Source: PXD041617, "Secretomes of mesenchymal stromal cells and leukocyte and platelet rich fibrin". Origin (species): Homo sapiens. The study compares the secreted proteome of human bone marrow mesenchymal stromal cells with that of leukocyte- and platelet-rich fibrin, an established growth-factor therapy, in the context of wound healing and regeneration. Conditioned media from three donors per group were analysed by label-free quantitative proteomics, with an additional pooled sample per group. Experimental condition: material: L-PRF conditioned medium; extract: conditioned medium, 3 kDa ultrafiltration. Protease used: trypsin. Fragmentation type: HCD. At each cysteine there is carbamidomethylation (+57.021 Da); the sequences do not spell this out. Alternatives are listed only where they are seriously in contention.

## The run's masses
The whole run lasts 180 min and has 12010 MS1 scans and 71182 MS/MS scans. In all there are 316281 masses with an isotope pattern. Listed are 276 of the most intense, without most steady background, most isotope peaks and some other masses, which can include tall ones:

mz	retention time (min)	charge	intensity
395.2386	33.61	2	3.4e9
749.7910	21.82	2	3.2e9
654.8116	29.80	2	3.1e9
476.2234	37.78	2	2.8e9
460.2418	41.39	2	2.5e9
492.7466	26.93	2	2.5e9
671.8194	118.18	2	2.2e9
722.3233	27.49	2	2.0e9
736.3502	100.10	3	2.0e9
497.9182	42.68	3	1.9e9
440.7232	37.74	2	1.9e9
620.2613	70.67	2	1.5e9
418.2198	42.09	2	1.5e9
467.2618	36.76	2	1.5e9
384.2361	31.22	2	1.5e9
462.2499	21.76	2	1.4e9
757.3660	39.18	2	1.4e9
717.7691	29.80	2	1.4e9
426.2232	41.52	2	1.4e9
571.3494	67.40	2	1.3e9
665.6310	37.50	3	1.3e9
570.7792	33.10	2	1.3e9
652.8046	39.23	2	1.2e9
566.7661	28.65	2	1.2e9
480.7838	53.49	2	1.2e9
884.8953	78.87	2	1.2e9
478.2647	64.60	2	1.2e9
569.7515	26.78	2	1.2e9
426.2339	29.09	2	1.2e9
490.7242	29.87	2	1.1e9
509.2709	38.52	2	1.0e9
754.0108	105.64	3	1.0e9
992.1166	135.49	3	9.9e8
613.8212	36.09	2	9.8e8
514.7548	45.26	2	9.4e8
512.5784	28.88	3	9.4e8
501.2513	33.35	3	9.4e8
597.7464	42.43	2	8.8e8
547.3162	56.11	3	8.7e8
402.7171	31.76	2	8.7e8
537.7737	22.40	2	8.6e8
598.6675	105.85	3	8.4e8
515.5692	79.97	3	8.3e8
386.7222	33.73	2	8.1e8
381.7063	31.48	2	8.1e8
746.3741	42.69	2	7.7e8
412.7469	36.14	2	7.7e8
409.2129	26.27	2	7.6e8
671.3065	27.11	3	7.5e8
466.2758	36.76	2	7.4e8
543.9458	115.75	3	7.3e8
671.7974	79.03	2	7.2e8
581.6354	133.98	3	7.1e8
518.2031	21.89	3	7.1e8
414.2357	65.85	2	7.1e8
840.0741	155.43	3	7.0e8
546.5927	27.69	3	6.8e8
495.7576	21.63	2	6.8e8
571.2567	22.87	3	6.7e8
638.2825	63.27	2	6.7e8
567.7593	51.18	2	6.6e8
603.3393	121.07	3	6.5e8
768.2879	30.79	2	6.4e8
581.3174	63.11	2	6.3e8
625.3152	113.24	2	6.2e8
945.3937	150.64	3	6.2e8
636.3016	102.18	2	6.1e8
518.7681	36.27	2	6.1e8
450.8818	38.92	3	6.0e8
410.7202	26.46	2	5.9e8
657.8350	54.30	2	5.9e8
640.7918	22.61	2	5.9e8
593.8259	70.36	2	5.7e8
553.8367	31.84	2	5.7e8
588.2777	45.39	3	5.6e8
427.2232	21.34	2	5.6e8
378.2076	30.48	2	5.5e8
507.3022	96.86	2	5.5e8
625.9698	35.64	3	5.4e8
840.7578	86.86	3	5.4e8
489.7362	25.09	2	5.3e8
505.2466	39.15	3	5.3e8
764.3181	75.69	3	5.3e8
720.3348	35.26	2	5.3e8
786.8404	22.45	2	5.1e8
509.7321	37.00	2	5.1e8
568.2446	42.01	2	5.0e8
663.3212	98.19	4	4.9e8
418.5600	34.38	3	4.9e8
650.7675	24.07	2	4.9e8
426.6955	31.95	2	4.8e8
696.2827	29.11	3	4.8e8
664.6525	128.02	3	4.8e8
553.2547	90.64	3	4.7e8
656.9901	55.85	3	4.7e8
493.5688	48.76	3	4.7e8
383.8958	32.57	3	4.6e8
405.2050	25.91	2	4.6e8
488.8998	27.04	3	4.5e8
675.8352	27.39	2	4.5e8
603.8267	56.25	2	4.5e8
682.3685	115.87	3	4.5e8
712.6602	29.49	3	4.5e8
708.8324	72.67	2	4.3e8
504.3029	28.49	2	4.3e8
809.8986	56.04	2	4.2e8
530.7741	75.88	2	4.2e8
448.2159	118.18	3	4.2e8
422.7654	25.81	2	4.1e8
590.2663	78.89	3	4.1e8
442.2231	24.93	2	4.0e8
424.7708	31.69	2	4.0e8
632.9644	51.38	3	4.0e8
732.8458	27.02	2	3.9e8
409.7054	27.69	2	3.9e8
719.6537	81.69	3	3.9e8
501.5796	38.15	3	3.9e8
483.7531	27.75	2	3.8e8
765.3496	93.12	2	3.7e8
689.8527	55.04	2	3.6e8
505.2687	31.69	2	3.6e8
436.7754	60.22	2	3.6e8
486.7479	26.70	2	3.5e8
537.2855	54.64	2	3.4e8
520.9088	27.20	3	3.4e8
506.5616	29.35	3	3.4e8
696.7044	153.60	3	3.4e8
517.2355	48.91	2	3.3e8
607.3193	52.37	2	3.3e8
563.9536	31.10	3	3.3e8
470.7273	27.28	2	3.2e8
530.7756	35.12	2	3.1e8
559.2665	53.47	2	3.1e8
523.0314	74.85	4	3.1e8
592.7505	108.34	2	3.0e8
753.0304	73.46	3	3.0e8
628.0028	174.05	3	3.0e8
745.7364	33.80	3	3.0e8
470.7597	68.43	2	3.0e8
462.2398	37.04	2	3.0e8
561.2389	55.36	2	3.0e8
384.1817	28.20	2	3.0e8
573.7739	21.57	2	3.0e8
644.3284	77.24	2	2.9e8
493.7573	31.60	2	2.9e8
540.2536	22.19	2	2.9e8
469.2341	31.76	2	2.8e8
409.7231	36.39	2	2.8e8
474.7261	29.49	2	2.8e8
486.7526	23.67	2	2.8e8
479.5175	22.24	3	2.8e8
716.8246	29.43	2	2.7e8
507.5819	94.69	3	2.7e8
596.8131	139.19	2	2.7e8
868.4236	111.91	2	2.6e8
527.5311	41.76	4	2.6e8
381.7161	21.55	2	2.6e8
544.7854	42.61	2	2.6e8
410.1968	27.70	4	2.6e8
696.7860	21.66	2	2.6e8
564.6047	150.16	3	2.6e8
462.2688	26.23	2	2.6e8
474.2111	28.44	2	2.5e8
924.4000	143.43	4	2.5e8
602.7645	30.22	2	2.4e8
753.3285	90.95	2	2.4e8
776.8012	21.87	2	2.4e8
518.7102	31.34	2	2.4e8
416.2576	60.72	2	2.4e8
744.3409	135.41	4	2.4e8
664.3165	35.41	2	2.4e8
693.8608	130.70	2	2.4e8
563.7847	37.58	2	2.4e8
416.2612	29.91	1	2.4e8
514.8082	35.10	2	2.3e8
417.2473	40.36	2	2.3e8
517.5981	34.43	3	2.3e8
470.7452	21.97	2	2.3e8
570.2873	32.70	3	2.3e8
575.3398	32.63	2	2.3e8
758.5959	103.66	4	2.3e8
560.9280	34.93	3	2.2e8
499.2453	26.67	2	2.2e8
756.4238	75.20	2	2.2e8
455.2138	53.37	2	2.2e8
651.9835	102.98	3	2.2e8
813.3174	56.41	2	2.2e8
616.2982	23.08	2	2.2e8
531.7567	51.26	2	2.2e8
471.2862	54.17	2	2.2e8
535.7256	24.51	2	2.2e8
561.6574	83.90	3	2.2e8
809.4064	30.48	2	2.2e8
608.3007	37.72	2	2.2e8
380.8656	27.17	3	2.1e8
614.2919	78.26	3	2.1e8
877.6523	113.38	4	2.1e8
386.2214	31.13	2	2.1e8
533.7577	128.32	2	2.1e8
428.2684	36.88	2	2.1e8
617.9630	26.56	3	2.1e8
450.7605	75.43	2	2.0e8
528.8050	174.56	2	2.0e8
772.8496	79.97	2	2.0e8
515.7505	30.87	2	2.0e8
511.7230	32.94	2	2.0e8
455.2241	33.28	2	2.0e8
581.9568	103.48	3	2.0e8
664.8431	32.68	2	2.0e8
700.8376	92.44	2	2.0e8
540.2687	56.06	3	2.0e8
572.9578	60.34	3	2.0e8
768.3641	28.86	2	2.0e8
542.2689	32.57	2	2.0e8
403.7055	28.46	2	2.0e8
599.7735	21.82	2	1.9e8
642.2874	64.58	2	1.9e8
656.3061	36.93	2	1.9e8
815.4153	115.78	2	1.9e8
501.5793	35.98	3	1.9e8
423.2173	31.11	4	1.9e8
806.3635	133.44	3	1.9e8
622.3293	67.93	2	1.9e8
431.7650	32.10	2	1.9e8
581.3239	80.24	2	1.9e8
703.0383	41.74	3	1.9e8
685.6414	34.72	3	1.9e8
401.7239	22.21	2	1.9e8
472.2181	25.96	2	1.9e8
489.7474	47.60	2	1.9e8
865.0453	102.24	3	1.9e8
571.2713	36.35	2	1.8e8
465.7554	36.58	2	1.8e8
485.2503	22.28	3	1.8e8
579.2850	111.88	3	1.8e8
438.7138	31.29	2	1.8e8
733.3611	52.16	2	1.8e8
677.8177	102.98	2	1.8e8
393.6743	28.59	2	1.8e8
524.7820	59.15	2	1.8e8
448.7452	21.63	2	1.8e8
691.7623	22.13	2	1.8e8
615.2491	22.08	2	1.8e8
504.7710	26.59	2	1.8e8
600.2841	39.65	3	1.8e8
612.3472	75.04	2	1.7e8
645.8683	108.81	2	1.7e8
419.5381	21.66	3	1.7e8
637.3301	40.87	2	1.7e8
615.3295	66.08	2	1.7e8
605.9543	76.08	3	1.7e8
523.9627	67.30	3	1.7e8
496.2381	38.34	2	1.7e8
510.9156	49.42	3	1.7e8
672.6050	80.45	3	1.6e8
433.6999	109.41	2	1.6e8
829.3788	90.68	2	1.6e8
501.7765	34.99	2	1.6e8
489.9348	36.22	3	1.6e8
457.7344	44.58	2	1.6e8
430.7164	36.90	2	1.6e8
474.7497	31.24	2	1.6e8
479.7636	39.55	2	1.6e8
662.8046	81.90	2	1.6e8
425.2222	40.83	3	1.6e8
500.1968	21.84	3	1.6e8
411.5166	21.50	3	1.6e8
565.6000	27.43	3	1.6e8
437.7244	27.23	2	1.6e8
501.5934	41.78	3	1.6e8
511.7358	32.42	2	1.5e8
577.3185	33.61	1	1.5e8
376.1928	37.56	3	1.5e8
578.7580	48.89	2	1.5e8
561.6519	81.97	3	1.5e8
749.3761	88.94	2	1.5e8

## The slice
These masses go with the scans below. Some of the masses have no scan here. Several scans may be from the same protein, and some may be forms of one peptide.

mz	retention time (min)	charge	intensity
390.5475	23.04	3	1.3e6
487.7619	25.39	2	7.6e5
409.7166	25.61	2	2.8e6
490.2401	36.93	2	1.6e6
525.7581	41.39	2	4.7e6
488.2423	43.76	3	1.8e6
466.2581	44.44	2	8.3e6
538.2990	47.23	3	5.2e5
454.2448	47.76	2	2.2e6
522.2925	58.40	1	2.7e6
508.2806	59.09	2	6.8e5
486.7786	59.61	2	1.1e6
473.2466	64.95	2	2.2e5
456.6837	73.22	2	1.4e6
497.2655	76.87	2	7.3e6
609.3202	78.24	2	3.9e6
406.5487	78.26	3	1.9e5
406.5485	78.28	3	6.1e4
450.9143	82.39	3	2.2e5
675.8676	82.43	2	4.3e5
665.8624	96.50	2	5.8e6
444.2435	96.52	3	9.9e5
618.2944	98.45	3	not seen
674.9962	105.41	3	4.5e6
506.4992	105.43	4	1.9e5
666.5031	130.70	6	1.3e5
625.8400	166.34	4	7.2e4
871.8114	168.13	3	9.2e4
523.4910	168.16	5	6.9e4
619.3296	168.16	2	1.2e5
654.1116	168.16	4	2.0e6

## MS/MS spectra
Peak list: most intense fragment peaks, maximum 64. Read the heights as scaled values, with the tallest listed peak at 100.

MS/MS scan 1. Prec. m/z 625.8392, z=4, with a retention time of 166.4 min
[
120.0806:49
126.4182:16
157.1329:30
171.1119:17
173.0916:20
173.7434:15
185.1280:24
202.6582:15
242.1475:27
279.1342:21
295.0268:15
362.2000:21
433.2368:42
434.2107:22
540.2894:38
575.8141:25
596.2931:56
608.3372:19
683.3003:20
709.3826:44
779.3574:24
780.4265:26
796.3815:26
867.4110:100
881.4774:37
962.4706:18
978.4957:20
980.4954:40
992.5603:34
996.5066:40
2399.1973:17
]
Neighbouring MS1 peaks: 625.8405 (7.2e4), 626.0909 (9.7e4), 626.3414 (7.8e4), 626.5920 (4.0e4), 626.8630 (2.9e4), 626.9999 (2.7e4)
Best candidate: HLETDSLALVALGALDTALYAAGSK 0.99
Identified fragments: y4 = 362.2000 | y5 = 433.2368 | y6 = 596.2931 | y7 = 709.3826 | y8 = 780.4265 | y9 = 881.4774 | y10 = 996.5066 | b6 = 683.3003 | b7 = 796.3815 | b8 = 867.4110 | b8²⁺ = 434.2107 | b9 = 980.4954 | b10²⁺ = 540.2894 | b11²⁺ = 575.8141 | y4-NH3²⁺ = 173.0916 | y10-H2O = 978.4957 | b9-H2O = 962.4706 | int. LA-CO = 157.1329 | int. VA = 171.1119 | int. LA = 185.1280 | int. ALG = 242.1475

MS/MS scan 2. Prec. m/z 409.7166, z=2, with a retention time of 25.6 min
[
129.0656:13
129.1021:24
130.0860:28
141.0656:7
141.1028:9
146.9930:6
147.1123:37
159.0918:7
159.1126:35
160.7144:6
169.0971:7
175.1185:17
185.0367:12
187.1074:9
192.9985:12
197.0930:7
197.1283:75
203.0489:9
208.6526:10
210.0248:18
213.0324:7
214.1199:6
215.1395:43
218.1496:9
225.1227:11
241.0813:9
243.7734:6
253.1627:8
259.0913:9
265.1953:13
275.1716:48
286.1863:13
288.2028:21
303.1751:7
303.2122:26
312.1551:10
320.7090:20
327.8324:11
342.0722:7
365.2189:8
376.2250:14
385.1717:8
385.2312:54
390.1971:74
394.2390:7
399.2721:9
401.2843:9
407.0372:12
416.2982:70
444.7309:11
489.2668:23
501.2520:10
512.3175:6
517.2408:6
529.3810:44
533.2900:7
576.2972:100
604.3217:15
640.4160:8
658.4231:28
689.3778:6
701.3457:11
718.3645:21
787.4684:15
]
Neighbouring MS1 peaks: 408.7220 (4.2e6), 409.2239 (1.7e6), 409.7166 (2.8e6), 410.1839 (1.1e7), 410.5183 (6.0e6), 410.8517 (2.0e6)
Best candidate: ELSVDGAK 0.99
Identified fragments: y1 = 147.1123 | y2 = 218.1496 | y3 = 275.1716 | y4 = 390.1971 | y5 = 489.2668 | y6 = 576.2972 | y7 = 689.3778 | y1-H2O = 129.1021 | y1-NH3 = 130.0860 | b2-H2O = 225.1227 | b3-H2O = 312.1551 | a2 = 215.1395

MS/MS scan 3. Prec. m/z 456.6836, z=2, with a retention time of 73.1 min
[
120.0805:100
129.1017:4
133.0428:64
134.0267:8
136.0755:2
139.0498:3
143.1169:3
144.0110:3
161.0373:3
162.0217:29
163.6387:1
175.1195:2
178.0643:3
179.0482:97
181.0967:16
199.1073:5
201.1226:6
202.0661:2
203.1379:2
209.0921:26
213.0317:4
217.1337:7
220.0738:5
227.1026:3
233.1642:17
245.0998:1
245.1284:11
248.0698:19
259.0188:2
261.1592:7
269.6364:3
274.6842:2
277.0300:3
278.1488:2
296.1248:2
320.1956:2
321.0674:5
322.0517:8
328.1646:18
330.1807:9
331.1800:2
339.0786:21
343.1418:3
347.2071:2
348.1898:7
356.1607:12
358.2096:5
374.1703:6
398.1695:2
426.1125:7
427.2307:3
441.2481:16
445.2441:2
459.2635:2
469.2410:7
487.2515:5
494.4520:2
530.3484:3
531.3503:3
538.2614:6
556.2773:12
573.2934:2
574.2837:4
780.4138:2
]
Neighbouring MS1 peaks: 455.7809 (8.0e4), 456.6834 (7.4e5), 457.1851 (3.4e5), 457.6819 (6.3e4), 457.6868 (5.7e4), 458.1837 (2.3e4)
Best candidate: EPFLSCC 0.98
Identified fragments: y1 = 179.0482 | y2 = 339.0786 | y3 = 426.1125 | b2 = 227.1026 | b3 = 374.1703 | b4 = 487.2515 | b5 = 574.2837 | y1-H2O = 161.0373 | y2-H2O = 321.0674 | b2-H2O = 209.0921 | b3-H2O = 356.1607 | b4-H2O = 469.2410 | b5-H2O = 556.2773 | a2 = 199.1073 | int. LS = 201.1226 | int. PF-CO = 217.1337 | int. SC-CO = 220.0738 | int. FL-CO = 233.1642 | int. PF = 245.1284 | int. SC = 248.0698 | int. FL = 261.1592 | int. FLS-H2O = 330.1807 | int. FLS = 348.1898 | int. PFL = 358.2096 | int. PFLS = 445.2441 | immonium F = 120.0805 | immonium C(cam) = 133.0428

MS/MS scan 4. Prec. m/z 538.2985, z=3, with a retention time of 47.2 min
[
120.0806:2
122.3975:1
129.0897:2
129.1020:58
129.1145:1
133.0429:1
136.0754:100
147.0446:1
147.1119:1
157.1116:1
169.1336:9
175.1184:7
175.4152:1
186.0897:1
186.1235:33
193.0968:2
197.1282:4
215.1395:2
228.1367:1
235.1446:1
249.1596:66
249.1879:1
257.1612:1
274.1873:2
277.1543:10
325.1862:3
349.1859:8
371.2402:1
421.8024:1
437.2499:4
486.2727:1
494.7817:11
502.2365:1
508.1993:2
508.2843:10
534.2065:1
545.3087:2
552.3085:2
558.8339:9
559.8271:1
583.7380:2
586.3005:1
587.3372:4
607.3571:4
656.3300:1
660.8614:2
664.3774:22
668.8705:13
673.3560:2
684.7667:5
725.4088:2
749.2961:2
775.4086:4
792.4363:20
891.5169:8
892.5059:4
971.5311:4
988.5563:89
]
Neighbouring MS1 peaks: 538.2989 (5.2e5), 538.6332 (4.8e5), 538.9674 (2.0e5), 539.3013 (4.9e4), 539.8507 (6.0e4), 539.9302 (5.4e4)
Best candidate: YIYGKPVQGVAYVR 0.99
Identified fragments: y1 = 175.1184 | y2 = 274.1873 | y3 = 437.2499 | y4 = 508.2843 | y5 = 607.3571 | y6 = 664.3774 | y7 = 792.4363 | y9 = 988.5563 | y9²⁺ = 494.7817 | y10²⁺ = 558.8339 | y11²⁺ = 587.3372 | y12²⁺ = 668.8705 | y13²⁺ = 725.4088 | b2 = 277.1543 | y2-NH3 = 257.1612 | y7-NH3 = 775.4086 | y9-NH3 = 971.5311 | y9-NH3²⁺ = 486.2727 | a2 = 249.1596 | int. PV-CO = 169.1336 | int. GK = 186.1235 | int. PV = 197.1282 | int. PVQ = 325.1862 | int. YGK = 349.1859 | immonium R = 129.1145 | immonium Y = 136.0754

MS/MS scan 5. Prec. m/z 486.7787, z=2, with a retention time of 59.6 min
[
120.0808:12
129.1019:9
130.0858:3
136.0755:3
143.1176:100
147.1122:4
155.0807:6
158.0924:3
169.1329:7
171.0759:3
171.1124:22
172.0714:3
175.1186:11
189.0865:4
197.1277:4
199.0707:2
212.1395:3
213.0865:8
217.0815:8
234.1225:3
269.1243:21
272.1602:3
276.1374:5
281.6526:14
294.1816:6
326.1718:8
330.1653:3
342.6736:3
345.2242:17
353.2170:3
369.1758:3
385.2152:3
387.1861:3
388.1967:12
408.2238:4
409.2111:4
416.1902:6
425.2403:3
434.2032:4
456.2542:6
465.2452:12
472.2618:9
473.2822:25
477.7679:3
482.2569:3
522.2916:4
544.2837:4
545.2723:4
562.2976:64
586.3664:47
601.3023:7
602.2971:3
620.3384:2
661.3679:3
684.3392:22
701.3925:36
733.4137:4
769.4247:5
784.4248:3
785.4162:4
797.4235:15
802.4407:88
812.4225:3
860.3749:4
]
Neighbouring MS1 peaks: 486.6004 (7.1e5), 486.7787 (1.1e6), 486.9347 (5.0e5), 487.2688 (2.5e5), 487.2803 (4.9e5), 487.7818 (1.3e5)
Best candidate: GITDLQGLR 0.99
Identified fragments: y1 = 175.1186 | y3 = 345.2242 | y4 = 473.2822 | y5 = 586.3664 | y6 = 701.3925 | y7 = 802.4407 | b2 = 171.1124 | b3 = 272.1602 | b4 = 387.1861 | y1-NH3 = 158.0924 | y4-NH3 = 456.2542 | y7-H2O = 784.4248 | y7-NH3 = 785.4162 | b4-H2O = 369.1758 | b5-H2O = 482.2569 | a2 = 143.1176 | parent-H2O²⁺ = 477.7679 | int. TD-CO = 189.0865 | int. TD-H2O = 199.0707 | int. TD = 217.0815 | int. ITD = 330.1653

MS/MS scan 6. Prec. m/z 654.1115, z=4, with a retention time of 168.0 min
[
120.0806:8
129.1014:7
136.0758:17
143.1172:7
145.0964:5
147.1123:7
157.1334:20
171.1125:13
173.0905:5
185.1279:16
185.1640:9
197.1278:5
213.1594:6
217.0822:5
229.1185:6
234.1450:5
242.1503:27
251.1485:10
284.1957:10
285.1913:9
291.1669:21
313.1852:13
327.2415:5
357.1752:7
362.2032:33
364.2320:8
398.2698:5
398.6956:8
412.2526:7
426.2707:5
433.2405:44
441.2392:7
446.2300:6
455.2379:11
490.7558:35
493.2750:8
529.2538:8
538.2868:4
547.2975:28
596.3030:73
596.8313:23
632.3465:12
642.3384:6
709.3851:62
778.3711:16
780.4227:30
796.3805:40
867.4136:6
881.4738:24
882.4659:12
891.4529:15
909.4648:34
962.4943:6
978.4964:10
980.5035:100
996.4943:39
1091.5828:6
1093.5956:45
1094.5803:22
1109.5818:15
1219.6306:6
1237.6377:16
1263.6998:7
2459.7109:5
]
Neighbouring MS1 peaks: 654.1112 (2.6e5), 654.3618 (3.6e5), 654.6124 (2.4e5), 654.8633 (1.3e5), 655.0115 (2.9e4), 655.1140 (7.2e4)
Against scan 1, the neutral mass is about 113.09 Da heavier. The peaks in common include that scan's y4, y5, y6, y7, y8, y9 and y10. Shifted by that mass, divided by the ion's charge: scan 1's b6 to 796.3805 (b7 here), b7 to 909.4648 (b8 here), b8 to 980.5035 (b9 here), b8²⁺ to 490.7558 (b9²⁺ here), b9 to 1093.5956 (b10 here).
Best candidate: LHLETDSLALVALGALDTALYAAGSK 0.99
Identified fragments: y1 = 147.1123 | y2 = 234.1450 | y3 = 291.1669 | y4 = 362.2032 | y5 = 433.2405 | y6 = 596.3030 | y7 = 709.3851 | y8 = 780.4227 | y9 = 881.4738 | y9²⁺ = 441.2392 | y10 = 996.4943 | y11 = 1109.5818 | y13 = 1237.6377 | b2 = 251.1485 | b3 = 364.2320 | b4 = 493.2750 | b7 = 796.3805 | b7²⁺ = 398.6956 | b8 = 909.4648 | b8²⁺ = 455.2379 | b9 = 980.5035 | b9²⁺ = 490.7558 | b10 = 1093.5956 | b10²⁺ = 547.2975 | b11²⁺ = 596.8313 | b12 = 1263.6998 | b12²⁺ = 632.3465 | y1-H2O = 129.1014 | y4-NH3²⁺ = 173.0905 | y10-H2O = 978.4964 | y11-H2O = 1091.5828 | y13-H2O = 1219.6306 | b7-H2O = 778.3711 | b8-H2O = 891.4529 | b8-H2O²⁺ = 446.2300 | b9-H2O = 962.4943 | b10-H2O²⁺ = 538.2868 | int. VA-CO = 143.1172 | int. LA-CO = 157.1334 | int. VA = 171.1125 | int. LA = 185.1279 | int. LV-CO = 185.1640 | int. LV = 213.1594 | int. TD = 217.0822 | int. LD = 229.1185 | int. ALG = 242.1503 | int. ALV = 284.1957 | int. ALGA = 313.1852 | int. GALD = 357.1752 | immonium Y = 136.0758

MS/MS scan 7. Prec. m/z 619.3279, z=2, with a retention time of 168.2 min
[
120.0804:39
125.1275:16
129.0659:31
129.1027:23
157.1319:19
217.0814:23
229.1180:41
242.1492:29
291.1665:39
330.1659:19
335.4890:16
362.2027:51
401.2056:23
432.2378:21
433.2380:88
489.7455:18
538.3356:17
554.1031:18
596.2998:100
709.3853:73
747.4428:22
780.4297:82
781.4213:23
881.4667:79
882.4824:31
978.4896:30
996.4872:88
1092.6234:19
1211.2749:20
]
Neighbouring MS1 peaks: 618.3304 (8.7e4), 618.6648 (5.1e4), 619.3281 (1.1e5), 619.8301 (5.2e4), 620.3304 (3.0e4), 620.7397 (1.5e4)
Against scan 1, this peptide measures about 1262.69 Da lighter. Recurring here: that scan's y4, y5, y6, y7, y8, y9 and y10.
Best candidate: GALDTALYAAGSK 0.99
Identified fragments: y3 = 291.1665 | y4 = 362.2027 | y5 = 433.2380 | y6 = 596.2998 | y7 = 709.3853 | y8 = 780.4297 | y9 = 881.4667 | y10 = 996.4872 | b2 = 129.0659 | b3 = 242.1492 | y1-H2O = 129.1027 | y9-H2O²⁺ = 432.2378 | y10-H2O = 978.4896 | y10-H2O²⁺ = 489.7455 | int. DT = 217.0814 | int. LD = 229.1180 | int. LDT = 330.1659

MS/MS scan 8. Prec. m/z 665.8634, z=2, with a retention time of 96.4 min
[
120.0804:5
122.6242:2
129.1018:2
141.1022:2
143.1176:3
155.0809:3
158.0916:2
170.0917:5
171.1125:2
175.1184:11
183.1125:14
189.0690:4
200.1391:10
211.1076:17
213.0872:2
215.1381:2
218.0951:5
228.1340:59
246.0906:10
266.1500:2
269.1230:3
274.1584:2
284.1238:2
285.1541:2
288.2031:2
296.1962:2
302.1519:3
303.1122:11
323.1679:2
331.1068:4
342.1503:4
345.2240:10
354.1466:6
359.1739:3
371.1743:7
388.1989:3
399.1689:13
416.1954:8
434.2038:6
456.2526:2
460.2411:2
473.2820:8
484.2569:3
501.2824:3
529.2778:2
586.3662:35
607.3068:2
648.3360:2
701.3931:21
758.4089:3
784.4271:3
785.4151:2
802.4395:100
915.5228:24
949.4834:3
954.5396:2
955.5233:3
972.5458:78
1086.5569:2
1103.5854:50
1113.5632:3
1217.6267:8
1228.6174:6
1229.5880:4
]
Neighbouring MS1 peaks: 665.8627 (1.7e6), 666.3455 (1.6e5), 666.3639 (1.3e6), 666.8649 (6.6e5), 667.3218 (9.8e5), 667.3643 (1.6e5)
Relative to scan 5, this peptide measures about 358.17 Da heavier. Shared peaks include that scan's y1, y3, y4, y5, y6 and y7. Shifted by that mass: scan 5's b2 to 529.2778 (b5 here).
Best candidate: LNMGITDLQGLR 0.99
Identified fragments: y1 = 175.1184 | y2 = 288.2031 | y3 = 345.2240 | y4 = 473.2820 | y5 = 586.3662 | y6 = 701.3931 | y7 = 802.4395 | y8 = 915.5228 | y9 = 972.5458 | y10 = 1103.5854 | y11 = 1217.6267 | b2 = 228.1340 | b3 = 359.1739 | b4 = 416.1954 | b5 = 529.2778 | y1-NH3 = 158.0916 | y4-NH3 = 456.2526 | y7-H2O = 784.4271 | y7-NH3 = 785.4151 | y9-H2O = 954.5396 | y9-NH3 = 955.5233 | y10-NH3 = 1086.5569 | b2-NH3 = 211.1076 | b3-NH3 = 342.1503 | b4-NH3 = 399.1689 | a2 = 200.1391 | a4 = 388.1989 | a5 = 501.2824 | int. GI-CO = 143.1176 | int. GI = 171.1125 | int. MG = 189.0690 | int. IT = 215.1381 | int. NM-CO = 218.0951 | int. NM = 246.0906 | int. MGI = 302.1519 | int. NMG = 303.1122

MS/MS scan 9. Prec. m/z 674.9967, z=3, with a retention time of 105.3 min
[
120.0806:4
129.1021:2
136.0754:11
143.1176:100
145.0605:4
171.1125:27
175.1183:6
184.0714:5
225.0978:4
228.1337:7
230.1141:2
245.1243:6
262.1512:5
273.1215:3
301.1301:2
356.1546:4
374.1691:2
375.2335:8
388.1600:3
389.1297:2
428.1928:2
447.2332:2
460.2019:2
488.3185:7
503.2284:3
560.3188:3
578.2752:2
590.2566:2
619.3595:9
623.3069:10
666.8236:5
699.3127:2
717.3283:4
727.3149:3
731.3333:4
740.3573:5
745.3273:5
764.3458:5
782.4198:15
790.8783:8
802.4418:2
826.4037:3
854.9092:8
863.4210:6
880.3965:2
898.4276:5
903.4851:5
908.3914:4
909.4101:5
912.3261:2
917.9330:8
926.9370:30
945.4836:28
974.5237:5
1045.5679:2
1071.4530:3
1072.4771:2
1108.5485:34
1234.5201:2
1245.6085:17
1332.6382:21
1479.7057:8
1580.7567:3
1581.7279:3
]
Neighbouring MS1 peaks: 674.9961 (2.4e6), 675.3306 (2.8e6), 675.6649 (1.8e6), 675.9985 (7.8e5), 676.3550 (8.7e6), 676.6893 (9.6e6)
Best candidate: AVGSGATFSHYYYMILSR 0.99
Identified fragments: y1 = 175.1183 | y2 = 262.1512 | y3 = 375.2335 | y4 = 488.3185 | y5 = 619.3595 | y6 = 782.4198 | y7 = 945.4836 | y8 = 1108.5485 | y9 = 1245.6085 | y9²⁺ = 623.3069 | y10 = 1332.6382 | y10²⁺ = 666.8236 | y11 = 1479.7057 | y11²⁺ = 740.3573 | y12 = 1580.7567 | y12²⁺ = 790.8783 | y13²⁺ = 826.4037 | y14²⁺ = 854.9092 | y15²⁺ = 898.4276 | y16²⁺ = 926.9370 | b2 = 171.1125 | b3 = 228.1337 | y2-NH3 = 245.1243 | y16-H2O²⁺ = 917.9330 | a2 = 143.1176 | int. GS = 145.0605 | int. SH = 225.0978 | int. GAT = 230.1141 | int. GSGA = 273.1215 | int. HY = 301.1301 | int. SHY = 388.1600 | immonium F = 120.0806 | immonium Y = 136.0754

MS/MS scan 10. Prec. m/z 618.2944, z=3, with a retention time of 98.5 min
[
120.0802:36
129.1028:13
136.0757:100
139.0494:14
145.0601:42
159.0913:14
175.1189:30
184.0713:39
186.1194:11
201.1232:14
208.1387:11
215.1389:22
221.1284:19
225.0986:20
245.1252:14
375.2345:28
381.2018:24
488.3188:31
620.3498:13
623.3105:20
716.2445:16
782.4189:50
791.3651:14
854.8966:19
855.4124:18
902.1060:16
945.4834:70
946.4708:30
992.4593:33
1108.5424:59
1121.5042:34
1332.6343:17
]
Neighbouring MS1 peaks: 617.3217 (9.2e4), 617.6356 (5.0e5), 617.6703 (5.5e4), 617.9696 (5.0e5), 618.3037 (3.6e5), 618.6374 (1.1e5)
Relative to scan 9, this peptide measures about 170.11 Da lighter. Recurring here: scan 9's y3, y4, y6, y7, y8, y9²⁺, y10 and y14²⁺.
Best candidate: GSGATFSHYYYMILSR 0.99
Identified fragments: y1 = 175.1189 | y3 = 375.2345 | y4 = 488.3188 | y6 = 782.4189 | y7 = 945.4834 | y8 = 1108.5424 | y9²⁺ = 623.3105 | y10 = 1332.6343 | y14²⁺ = 854.8966 | b2 = 145.0601 | y2-NH3 = 245.1252 | b3-H2O = 184.0713 | int. LS = 201.1232 | int. SH = 225.0986 | immonium F = 120.0802 | immonium Y = 136.0757

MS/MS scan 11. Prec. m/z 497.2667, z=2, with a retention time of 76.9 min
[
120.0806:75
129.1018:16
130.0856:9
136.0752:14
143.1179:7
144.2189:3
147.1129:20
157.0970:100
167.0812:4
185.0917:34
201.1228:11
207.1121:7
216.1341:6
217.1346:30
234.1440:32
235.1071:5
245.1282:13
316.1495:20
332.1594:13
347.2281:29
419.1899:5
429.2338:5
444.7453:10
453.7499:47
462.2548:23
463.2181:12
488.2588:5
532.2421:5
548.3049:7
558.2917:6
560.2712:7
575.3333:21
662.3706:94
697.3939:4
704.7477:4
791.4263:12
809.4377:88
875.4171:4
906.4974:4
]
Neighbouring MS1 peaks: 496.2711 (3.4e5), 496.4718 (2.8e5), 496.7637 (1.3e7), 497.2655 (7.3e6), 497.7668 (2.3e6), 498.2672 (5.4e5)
Best candidate: SPFSLDLSK 0.99
Identified fragments: y1 = 147.1129 | y2 = 234.1440 | y3 = 347.2281 | y4 = 462.2548 | y5 = 575.3333 | y6 = 662.3706 | y7 = 809.4377 | y8 = 906.4974 | y8²⁺ = 453.7499 | b2 = 185.0917 | b3 = 332.1594 | b4 = 419.1899 | y1-H2O = 129.1018 | y1-NH3 = 130.0856 | y2-H2O = 216.1341 | y7-H2O = 791.4263 | y8-H2O²⁺ = 444.7453 | b2-H2O = 167.0812 | a2 = 157.0970 | parent-H2O²⁺ = 488.2588 | int. SL = 201.1228 | int. FS-CO = 207.1121 | int. PF-CO = 217.1346 | int. FS = 235.1071 | int. PF = 245.1282 | int. SLD = 316.1495 | int. SLDL = 429.2338 | int. FSLD = 463.2181 | int. PFSLD = 560.2712 | immonium F = 120.0806

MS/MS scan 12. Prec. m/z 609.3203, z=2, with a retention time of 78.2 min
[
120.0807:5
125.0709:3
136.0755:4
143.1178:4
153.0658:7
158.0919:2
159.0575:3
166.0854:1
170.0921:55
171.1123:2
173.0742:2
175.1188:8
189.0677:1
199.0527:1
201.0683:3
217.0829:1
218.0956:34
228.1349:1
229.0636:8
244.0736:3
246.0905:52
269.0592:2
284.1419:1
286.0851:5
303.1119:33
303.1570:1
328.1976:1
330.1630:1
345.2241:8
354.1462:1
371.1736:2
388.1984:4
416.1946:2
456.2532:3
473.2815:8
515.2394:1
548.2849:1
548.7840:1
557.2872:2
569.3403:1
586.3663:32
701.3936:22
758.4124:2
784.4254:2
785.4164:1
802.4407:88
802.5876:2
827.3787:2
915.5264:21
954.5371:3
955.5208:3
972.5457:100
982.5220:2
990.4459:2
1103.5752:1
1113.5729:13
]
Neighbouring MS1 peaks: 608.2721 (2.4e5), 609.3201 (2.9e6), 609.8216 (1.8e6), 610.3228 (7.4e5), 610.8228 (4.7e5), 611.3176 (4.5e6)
Against scan 8, this peptide measures about 113.09 Da lighter. Shared peaks include scan 8's y1, y3, y4, y5, y6, y7, y8 and y9. Shifted by that mass: that scan's b3 to 246.0905 (b2 here), b4 to 303.1119 (b3 here), b5 to 416.1946 (b4 here).
Best candidate: NMGITDLQGLR 0.99
Identified fragments: y1 = 175.1188 | y3 = 345.2241 | y4 = 473.2815 | y5 = 586.3663 | y6 = 701.3936 | y7 = 802.4407 | y8 = 915.5264 | y9 = 972.5457 | b2 = 246.0905 | b3 = 303.1119 | b4 = 416.1946 | y1-NH3 = 158.0919 | y3-NH3 = 328.1976 | y4-NH3 = 456.2532 | y5-NH3 = 569.3403 | y7-H2O = 784.4254 | y7-NH3 = 785.4164 | y9-H2O = 954.5371 | y9-NH3 = 955.5208 | b2-NH3 = 229.0636 | b3-NH3 = 286.0851 | a2 = 218.0956 | a4 = 388.1984 | int. GI-CO = 143.1178 | int. GI = 171.1123 | int. MG = 189.0677 | int. TD = 217.0829 | int. ITD = 330.1630

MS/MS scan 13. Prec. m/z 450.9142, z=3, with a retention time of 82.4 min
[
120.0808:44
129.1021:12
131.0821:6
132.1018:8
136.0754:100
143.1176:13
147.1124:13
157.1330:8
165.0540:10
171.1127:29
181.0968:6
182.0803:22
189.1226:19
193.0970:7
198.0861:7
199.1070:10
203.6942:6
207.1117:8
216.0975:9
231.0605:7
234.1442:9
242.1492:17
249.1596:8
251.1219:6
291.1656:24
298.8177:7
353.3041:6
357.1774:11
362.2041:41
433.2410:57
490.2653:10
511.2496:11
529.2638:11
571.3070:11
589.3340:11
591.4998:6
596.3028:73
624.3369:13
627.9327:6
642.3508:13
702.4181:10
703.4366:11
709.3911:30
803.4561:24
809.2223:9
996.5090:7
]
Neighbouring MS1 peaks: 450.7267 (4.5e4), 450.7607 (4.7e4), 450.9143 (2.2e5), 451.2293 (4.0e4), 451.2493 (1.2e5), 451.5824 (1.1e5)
Relative to scan 7, this peptide measures about 113.08 Da heavier. The peaks in common include scan 7's y3, y4, y5, y6, y7 and y10. Shifted by that mass: that scan's b2 to 242.1492 (b3 here).
Best candidate: LGALDTALYAAGSK 0.99
Identified fragments: y1 = 147.1124 | y2 = 234.1442 | y3 = 291.1656 | y4 = 362.2041 | y5 = 433.2410 | y6 = 596.3028 | y7 = 709.3911 | y10 = 996.5090 | b2 = 171.1127 | b3 = 242.1492 | b6 = 571.3070 | b7 = 642.3508 | y1-H2O = 129.1021 | b7-H2O = 624.3369 | a2 = 143.1176 | int. AGS-H2O = 198.0861 | int. AGS = 216.0975 | int. GALD = 357.1774 | immonium Y = 136.0754

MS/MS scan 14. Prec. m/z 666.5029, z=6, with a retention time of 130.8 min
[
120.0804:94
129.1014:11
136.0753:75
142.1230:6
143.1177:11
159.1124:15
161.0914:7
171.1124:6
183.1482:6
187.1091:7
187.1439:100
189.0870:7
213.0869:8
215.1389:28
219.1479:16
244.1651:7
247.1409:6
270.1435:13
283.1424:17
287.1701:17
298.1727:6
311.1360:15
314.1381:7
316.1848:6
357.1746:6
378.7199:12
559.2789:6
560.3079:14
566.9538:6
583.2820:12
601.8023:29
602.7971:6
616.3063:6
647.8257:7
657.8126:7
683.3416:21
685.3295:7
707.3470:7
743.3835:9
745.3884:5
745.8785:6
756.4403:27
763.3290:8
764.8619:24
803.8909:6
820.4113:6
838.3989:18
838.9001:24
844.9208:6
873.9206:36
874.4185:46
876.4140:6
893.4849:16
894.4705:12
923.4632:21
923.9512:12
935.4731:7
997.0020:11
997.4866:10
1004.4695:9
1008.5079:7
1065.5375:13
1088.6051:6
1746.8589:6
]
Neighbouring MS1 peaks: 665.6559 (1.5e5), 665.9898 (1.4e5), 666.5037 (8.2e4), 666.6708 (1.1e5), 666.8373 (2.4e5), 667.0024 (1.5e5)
Best candidate: TLTSVSVFVDHHLAPSFYFVAFYYHGDHPVANSLR 0.90
Identified fragments: y5 = 560.3079 | y7 = 756.4403 | y7²⁺ = 378.7199 | y8 = 893.4849 | y9 = 1008.5079 | y10 = 1065.5375 | y11²⁺ = 601.8023 | y12²⁺ = 683.3416 | y13²⁺ = 764.8619 | y14²⁺ = 838.3989 | y14³⁺ = 559.2789 | y15 = 1746.8589 | y15²⁺ = 873.9206 | y16²⁺ = 923.4632 | y17²⁺ = 997.0020 | b2 = 215.1389 | b3 = 316.1848 | b3-H2O = 298.1727 | b14-H2O²⁺ = 745.3884 | a2 = 187.1439 | int. VA-CO = 143.1177 | int. TS-CO = 161.0914 | int. VA = 171.1124 | int. TS = 189.0870 | int. VF-CO = 219.1479 | int. VF = 247.1409 | int. FY-CO = 283.1424 | int. FY = 311.1360 | immonium F = 120.0804 | immonium Y = 136.0753 | y14²⁺ M+1 = 838.9001 | y15²⁺ M+1 = 874.4185

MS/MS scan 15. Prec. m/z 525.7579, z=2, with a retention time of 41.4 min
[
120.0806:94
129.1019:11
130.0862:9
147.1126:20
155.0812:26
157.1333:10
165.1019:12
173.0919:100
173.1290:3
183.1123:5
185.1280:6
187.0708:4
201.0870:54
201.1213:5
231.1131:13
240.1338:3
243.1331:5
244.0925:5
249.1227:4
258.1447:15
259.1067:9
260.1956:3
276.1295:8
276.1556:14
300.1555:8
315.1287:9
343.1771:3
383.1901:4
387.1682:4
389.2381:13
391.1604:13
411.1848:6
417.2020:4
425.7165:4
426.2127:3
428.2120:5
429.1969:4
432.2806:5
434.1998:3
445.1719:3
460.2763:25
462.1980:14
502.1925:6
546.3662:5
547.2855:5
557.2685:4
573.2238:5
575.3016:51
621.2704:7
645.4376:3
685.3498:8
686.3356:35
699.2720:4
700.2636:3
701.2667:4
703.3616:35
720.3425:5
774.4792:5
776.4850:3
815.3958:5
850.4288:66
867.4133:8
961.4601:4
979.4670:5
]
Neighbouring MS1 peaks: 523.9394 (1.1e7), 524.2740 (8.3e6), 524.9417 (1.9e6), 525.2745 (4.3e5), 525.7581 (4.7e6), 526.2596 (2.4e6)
Best candidate: AEFQDALEK 0.99
Identified fragments: y1 = 147.1126 | y2 = 276.1556 | y3 = 389.2381 | y4 = 460.2763 | y5 = 575.3016 | y6 = 703.3616 | y7 = 850.4288 | y7²⁺ = 425.7165 | y8 = 979.4670 | b2 = 201.0870 | y1-H2O = 129.1019 | y1-NH3 = 130.0862 | y2-H2O = 258.1447 | y6-H2O = 685.3498 | y6-NH3 = 686.3356 | y6-H2O²⁺ = 343.1771 | y7-NH3²⁺ = 417.2020 | y8-H2O = 961.4601 | b5-H2O = 573.2238 | a2 = 173.0919 | int. AL-CO = 157.1333 | int. AL = 185.1280 | int. DA = 187.0708 | int. LE = 243.1331 | int. QD = 244.0925 | int. DAL = 300.1555 | int. QDA = 315.1287 | int. FQD = 391.1604 | int. QDAL = 428.2120 | int. DALE = 429.1969 | int. FQDA = 462.1980 | immonium F = 120.0806

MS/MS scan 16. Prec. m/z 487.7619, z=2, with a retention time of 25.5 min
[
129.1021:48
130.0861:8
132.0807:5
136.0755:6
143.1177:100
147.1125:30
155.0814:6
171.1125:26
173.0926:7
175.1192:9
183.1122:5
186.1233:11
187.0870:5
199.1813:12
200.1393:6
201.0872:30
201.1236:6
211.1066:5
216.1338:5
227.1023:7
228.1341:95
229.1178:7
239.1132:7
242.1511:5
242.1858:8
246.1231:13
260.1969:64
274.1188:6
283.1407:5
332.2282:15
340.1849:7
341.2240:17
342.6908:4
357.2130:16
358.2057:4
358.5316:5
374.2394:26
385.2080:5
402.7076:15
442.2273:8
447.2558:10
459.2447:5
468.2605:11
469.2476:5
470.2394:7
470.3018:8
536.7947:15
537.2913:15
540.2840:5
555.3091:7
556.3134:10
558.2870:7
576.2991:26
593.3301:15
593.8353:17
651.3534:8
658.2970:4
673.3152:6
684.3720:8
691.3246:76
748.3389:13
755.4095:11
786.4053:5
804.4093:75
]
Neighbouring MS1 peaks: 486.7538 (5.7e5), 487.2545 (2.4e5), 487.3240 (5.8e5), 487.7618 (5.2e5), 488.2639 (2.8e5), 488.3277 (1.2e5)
Best candidate: GLLDEDGKK 0.99
Identified fragments: y1 = 147.1125 | y3 = 332.2282 | y4 = 447.2558 | y5 = 576.2991 | y6 = 691.3246 | y7 = 804.4093 | y7²⁺ = 402.7076 | y8²⁺ = 459.2447 | b2 = 171.1125 | y1-H2O = 129.1021 | y1-NH3 = 130.0861 | y5-H2O = 558.2870 | y6-H2O = 673.3152 | y7-H2O = 786.4053 | a2 = 143.1177

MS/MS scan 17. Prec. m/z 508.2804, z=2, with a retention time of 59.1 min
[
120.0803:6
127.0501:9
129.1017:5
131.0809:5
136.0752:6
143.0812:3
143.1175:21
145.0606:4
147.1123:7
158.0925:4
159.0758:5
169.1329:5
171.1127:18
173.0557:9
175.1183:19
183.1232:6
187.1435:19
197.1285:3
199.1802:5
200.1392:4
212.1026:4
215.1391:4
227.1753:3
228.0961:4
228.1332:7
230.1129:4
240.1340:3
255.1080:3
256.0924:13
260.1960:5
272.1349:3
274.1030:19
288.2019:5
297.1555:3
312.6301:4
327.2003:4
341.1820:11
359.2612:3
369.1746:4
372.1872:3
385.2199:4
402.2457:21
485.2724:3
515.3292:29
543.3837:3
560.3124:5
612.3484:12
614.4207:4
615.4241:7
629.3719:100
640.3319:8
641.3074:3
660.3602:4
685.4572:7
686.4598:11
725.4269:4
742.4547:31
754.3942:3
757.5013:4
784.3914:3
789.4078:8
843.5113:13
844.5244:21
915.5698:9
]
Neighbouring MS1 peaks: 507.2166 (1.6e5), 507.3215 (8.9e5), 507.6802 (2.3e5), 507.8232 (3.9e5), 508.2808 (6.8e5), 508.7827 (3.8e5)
Best candidate: GDTLNLNLR 0.99
Identified fragments: y1 = 175.1183 | y2 = 288.2019 | y3 = 402.2457 | y4 = 515.3292 | y5 = 629.3719 | y6 = 742.4547 | y7 = 843.5113 | b2 = 173.0557 | b3 = 274.1030 | y1-NH3 = 158.0925 | y3-NH3 = 385.2199 | y5-NH3 = 612.3484 | y6-NH3 = 725.4269 | b3-H2O = 256.0924 | b4-H2O = 369.1746 | a2 = 145.0606 | int. TL-CO = 187.1435 | int. TL-H2O = 197.1285 | int. LN-CO = 200.1392 | int. TL = 215.1391 | int. LN = 228.1332

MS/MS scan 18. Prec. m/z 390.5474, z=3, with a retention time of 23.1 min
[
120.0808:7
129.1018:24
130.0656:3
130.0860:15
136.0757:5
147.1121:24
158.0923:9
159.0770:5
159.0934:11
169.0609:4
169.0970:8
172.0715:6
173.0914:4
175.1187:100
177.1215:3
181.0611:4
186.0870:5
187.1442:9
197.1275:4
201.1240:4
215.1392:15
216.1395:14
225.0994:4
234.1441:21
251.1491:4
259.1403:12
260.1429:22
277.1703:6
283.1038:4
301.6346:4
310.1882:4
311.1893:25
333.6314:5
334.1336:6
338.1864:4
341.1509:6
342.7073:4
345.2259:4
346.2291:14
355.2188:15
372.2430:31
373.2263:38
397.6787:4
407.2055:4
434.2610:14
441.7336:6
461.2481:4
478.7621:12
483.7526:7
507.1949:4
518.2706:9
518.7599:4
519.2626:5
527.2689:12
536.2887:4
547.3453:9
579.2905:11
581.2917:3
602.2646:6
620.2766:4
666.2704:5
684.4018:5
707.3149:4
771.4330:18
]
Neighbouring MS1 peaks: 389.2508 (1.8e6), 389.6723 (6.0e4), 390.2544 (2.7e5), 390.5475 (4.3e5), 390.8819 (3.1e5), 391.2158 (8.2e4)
Best candidate: VNGQSHISLSK 0.99
Identified fragments: y1 = 147.1121 | y2 = 234.1441 | y4 = 434.2610 | y5 = 547.3453 | y6 = 684.4018 | y6²⁺ = 342.7073 | y7 = 771.4330 | y9²⁺ = 478.7621 | y1-H2O = 129.1018 | y1-NH3 = 130.0860 | y8-NH3²⁺ = 441.7336 | y10-NH3²⁺ = 527.2689

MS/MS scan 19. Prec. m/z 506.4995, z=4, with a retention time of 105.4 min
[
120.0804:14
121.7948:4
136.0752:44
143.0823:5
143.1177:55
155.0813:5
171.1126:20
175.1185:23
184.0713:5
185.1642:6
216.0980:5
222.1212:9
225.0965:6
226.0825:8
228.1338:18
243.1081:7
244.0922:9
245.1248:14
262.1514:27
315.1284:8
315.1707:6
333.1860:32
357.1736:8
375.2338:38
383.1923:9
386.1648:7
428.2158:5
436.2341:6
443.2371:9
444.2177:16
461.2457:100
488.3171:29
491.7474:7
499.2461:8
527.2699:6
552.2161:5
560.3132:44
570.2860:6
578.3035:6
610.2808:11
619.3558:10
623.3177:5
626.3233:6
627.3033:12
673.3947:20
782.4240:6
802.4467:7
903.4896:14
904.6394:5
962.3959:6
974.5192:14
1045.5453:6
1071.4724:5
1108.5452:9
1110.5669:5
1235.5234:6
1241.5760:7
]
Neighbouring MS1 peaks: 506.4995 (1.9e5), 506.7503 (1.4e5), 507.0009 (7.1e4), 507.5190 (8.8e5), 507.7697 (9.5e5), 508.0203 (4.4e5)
The same neutral mass as scan 9, in a different charge state and at about the same time. Recurring here: scan 9's y1, y2, y3, y4, y5, y6, y8 and y9²⁺.
Best candidate: AVGSGATFSHYYYMILSR 0.99
Identified fragments: y1 = 175.1185 | y2 = 262.1514 | y3 = 375.2338 | y4 = 488.3171 | y5 = 619.3558 | y6 = 782.4240 | y8 = 1108.5452 | y9²⁺ = 623.3177 | y14³⁺ = 570.2860 | b2 = 171.1126 | b3 = 228.1338 | b4 = 315.1707 | b12 = 1241.5760 | y2-NH3 = 245.1248 | a2 = 143.1177 | int. SGA = 216.0980 | int. SH = 225.0965 | immonium F = 120.0804 | immonium Y = 136.0752

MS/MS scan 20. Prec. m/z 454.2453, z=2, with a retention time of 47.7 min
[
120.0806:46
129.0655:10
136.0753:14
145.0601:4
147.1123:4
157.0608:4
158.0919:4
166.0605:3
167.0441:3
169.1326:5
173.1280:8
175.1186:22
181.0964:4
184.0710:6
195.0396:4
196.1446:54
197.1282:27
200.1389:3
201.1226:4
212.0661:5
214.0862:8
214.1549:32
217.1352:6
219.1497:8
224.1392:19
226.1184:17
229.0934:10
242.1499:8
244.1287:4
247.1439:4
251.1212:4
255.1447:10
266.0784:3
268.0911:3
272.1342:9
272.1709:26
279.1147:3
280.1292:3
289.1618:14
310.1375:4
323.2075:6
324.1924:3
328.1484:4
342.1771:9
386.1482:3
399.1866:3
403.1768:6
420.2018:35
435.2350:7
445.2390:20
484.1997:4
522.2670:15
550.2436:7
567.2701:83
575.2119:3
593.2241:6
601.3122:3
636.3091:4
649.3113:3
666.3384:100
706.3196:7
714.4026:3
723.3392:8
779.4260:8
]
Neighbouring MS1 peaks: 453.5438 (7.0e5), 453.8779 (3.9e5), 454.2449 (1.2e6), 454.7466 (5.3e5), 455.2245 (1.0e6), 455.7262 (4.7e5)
Best candidate: QIVFMNR 0.99
Identified fragments: y1 = 175.1186 | y2 = 289.1618 | y3 = 420.2018 | y4 = 567.2701 | y5 = 666.3384 | y6 = 779.4260 | b2 = 242.1499 | y1-NH3 = 158.0919 | y2-NH3 = 272.1342 | y3-NH3 = 403.1768 | y4-NH3 = 550.2436 | y5-NH3 = 649.3113 | b2-H2O = 224.1392 | b3-H2O = 323.2075 | b3-NH3 = 324.1924 | b5-H2O = 601.3122 | a2 = 214.1549 | parent-H2O²⁺ = 445.2390 | int. VF-CO = 219.1497 | int. VF = 247.1439 | int. FM-CO = 251.1212 | int. FM = 279.1147 | immonium F = 120.0806

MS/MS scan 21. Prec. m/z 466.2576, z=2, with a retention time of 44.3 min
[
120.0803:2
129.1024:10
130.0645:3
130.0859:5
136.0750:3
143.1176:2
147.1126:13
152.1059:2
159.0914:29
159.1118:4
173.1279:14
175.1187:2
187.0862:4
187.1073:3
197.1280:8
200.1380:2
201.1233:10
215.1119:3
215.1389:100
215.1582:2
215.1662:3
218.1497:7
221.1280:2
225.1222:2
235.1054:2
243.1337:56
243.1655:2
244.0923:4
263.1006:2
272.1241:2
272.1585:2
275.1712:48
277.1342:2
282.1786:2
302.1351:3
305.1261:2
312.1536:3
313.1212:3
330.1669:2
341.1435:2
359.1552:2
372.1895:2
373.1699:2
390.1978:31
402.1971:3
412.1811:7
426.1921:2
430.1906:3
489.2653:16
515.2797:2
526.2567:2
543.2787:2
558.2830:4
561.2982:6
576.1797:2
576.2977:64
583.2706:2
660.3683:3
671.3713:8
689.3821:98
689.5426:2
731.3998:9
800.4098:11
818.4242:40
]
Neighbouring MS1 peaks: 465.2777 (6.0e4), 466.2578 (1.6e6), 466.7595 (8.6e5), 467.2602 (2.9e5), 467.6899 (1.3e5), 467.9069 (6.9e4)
Against scan 2, the neutral mass is about 113.08 Da heavier. The peaks in common include scan 2's y1, y2, y3, y4, y5, y6 and y7.
Best candidate: LELSVDGAK 0.99
Identified fragments: y1 = 147.1126 | y2 = 218.1497 | y3 = 275.1712 | y4 = 390.1978 | y5 = 489.2653 | y6 = 576.2977 | y7 = 689.3821 | y8 = 818.4242 | b2 = 243.1337 | y1-H2O = 129.1024 | y1-NH3 = 130.0859 | y2-H2O = 200.1380 | y2-NH3 = 201.1233 | y4-H2O = 372.1895 | y4-NH3 = 373.1699 | y6-H2O = 558.2830 | y7-H2O = 671.3713 | y8-H2O = 800.4098 | b2-H2O = 225.1222 | a2 = 215.1389 | int. SV-CO = 159.1118 | int. SV = 187.1073 | int. DGA = 244.0923 | int. VDG = 272.1241 | int. SVD = 302.1351 | int. ELS-H2O = 312.1536 | int. ELS = 330.1669 | int. SVDG = 359.1552

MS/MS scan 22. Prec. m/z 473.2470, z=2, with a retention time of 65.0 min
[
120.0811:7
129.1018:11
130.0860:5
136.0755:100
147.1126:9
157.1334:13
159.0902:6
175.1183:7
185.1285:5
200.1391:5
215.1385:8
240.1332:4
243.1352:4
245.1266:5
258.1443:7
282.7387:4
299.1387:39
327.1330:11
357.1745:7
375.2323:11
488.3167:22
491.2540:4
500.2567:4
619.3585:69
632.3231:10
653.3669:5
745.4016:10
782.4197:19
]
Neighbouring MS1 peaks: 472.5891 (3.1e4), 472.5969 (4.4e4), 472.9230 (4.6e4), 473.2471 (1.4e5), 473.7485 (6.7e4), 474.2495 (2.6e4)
Against scan 10, the neutral mass is about 907.38 Da lighter. Recurring here: that scan's y1, y3, y4 and y6.
Best candidate: YYMILSR 0.99
Identified fragments: y1 = 175.1183 | y3 = 375.2323 | y4 = 488.3167 | y5 = 619.3585 | y6 = 782.4197 | b2 = 327.1330 | y2-NH3 = 245.1266 | a2 = 299.1387 | immonium Y = 136.0755

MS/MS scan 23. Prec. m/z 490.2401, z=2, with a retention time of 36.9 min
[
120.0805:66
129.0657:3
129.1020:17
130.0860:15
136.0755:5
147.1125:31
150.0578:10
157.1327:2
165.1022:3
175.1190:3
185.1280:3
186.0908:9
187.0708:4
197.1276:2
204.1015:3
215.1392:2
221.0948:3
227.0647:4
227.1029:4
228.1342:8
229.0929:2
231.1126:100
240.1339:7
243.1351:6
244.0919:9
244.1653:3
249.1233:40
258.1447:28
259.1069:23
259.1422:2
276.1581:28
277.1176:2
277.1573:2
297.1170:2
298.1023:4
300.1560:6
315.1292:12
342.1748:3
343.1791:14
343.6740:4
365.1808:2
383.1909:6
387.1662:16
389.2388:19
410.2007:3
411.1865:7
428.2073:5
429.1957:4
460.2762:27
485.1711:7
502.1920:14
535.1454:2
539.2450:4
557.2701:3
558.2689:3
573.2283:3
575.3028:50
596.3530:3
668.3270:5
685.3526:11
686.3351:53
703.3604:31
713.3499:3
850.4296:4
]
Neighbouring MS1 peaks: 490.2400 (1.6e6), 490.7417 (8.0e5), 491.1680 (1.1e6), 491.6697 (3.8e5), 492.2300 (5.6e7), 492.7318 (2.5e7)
Against scan 15, the neutral mass is about 71.04 Da lighter. Recurring here: scan 15's y1, y2, y3, y4, y5, y6 and y7.
Best candidate: EFQDALEK 0.99
Identified fragments: y1 = 147.1125 | y2 = 276.1581 | y3 = 389.2388 | y4 = 460.2762 | y5 = 575.3028 | y6 = 703.3604 | y7 = 850.4296 | b2 = 277.1176 | y1-H2O = 129.1020 | y1-NH3 = 130.0860 | y2-H2O = 258.1447 | y6-H2O = 685.3526 | y6-NH3 = 686.3351 | y6-H2O²⁺ = 343.1791 | y6-NH3²⁺ = 343.6740 | b2-H2O = 259.1069 | b3-H2O = 387.1662 | b4-H2O = 502.1920 | b5-H2O = 573.2283 | a2 = 249.1233 | int. AL-CO = 157.1327 | int. AL = 185.1280 | int. DA = 187.0708 | int. LE-CO = 215.1392 | int. LE = 243.1351 | int. QD = 244.0919 | int. DAL = 300.1560 | int. QDA = 315.1292 | int. DALE = 429.1957 | immonium F = 120.0805

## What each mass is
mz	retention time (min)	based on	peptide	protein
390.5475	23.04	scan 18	VNGQSHISLSK	C4B (or a close relative)
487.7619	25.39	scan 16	GLLDEDGKK	C4B (or a close relative)
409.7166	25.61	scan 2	ELSVDGAK	C4B (or a close relative)
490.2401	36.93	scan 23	EFQDALEK	C4B (or a close relative)
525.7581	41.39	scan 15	AEFQDALEK	C4B (or a close relative)
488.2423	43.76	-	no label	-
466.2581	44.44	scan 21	LELSVDGAK	C4B (or a close relative)
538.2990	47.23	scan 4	YIYGKPVQGVAYVR	C4B (or a close relative)
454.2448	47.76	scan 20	QIVFMNR	C4B (or a close relative)
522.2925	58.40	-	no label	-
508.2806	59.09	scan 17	GDTLNLNLR	C4B (or a close relative)
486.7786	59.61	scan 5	GITDLQGLR	C4B (or a close relative)
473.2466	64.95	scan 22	YYMILSR	C4B (or a close relative)
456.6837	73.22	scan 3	EPFLSCC	C4B (or a close relative)
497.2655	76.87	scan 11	SPFSLDLSK	C4B (or a close relative)
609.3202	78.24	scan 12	NMGITDLQGLR	C4B (or a close relative)
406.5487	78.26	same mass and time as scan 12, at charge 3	NMGITDLQGLR	C4B (or a close relative)
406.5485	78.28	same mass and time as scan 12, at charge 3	NMGITDLQGLR	C4B (or a close relative)
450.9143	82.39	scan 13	LGALDTALYAAGSK	C4B (or a close relative)
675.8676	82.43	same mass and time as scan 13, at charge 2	LGALDTALYAAGSK	C4B (or a close relative)
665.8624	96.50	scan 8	LNMGITDLQGLR	C4B (or a close relative)
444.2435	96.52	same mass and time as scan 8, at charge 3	LNMGITDLQGLR	C4B (or a close relative)
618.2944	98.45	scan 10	GSGATFSHYYYMILSR	C4B (or a close relative)
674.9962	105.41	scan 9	AVGSGATFSHYYYMILSR	C4B (or a close relative)
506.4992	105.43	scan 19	AVGSGATFSHYYYMILSR	C4B (or a close relative)
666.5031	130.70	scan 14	TLTSVSVFVDHHLAPSFYFVAFYYHGDHPVANSLR	C4B (or a close relative)
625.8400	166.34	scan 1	HLETDSLALVALGALDTALYAAGSK	C4B (or a close relative)
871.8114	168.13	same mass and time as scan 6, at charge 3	LHLETDSLALVALGALDTALYAAGSK	C4B (or a close relative)
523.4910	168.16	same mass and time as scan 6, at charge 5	LHLETDSLALVALGALDTALYAAGSK	C4B (or a close relative)
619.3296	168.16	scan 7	GALDTALYAAGSK	C4B (or a close relative)
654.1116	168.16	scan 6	LHLETDSLALVALGALDTALYAAGSK	C4B (or a close relative)

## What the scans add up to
- Scans 1, 2, 3, 4, 5, 6, 7, 8, 9, 10, 11, 12, 13, 14, 15, 16, 17, 18, 19, 20, 21, 22 and 23: 22 peptides of Complement C4-B (C4B, P0C0L5). These scans cover residues 270-283, 285-293, 306-337, 365-373, 486-512, 514-520, 525-559, 571-579, 589-614 and 730-736 of its 1744 residues. Each could also come from a close relative.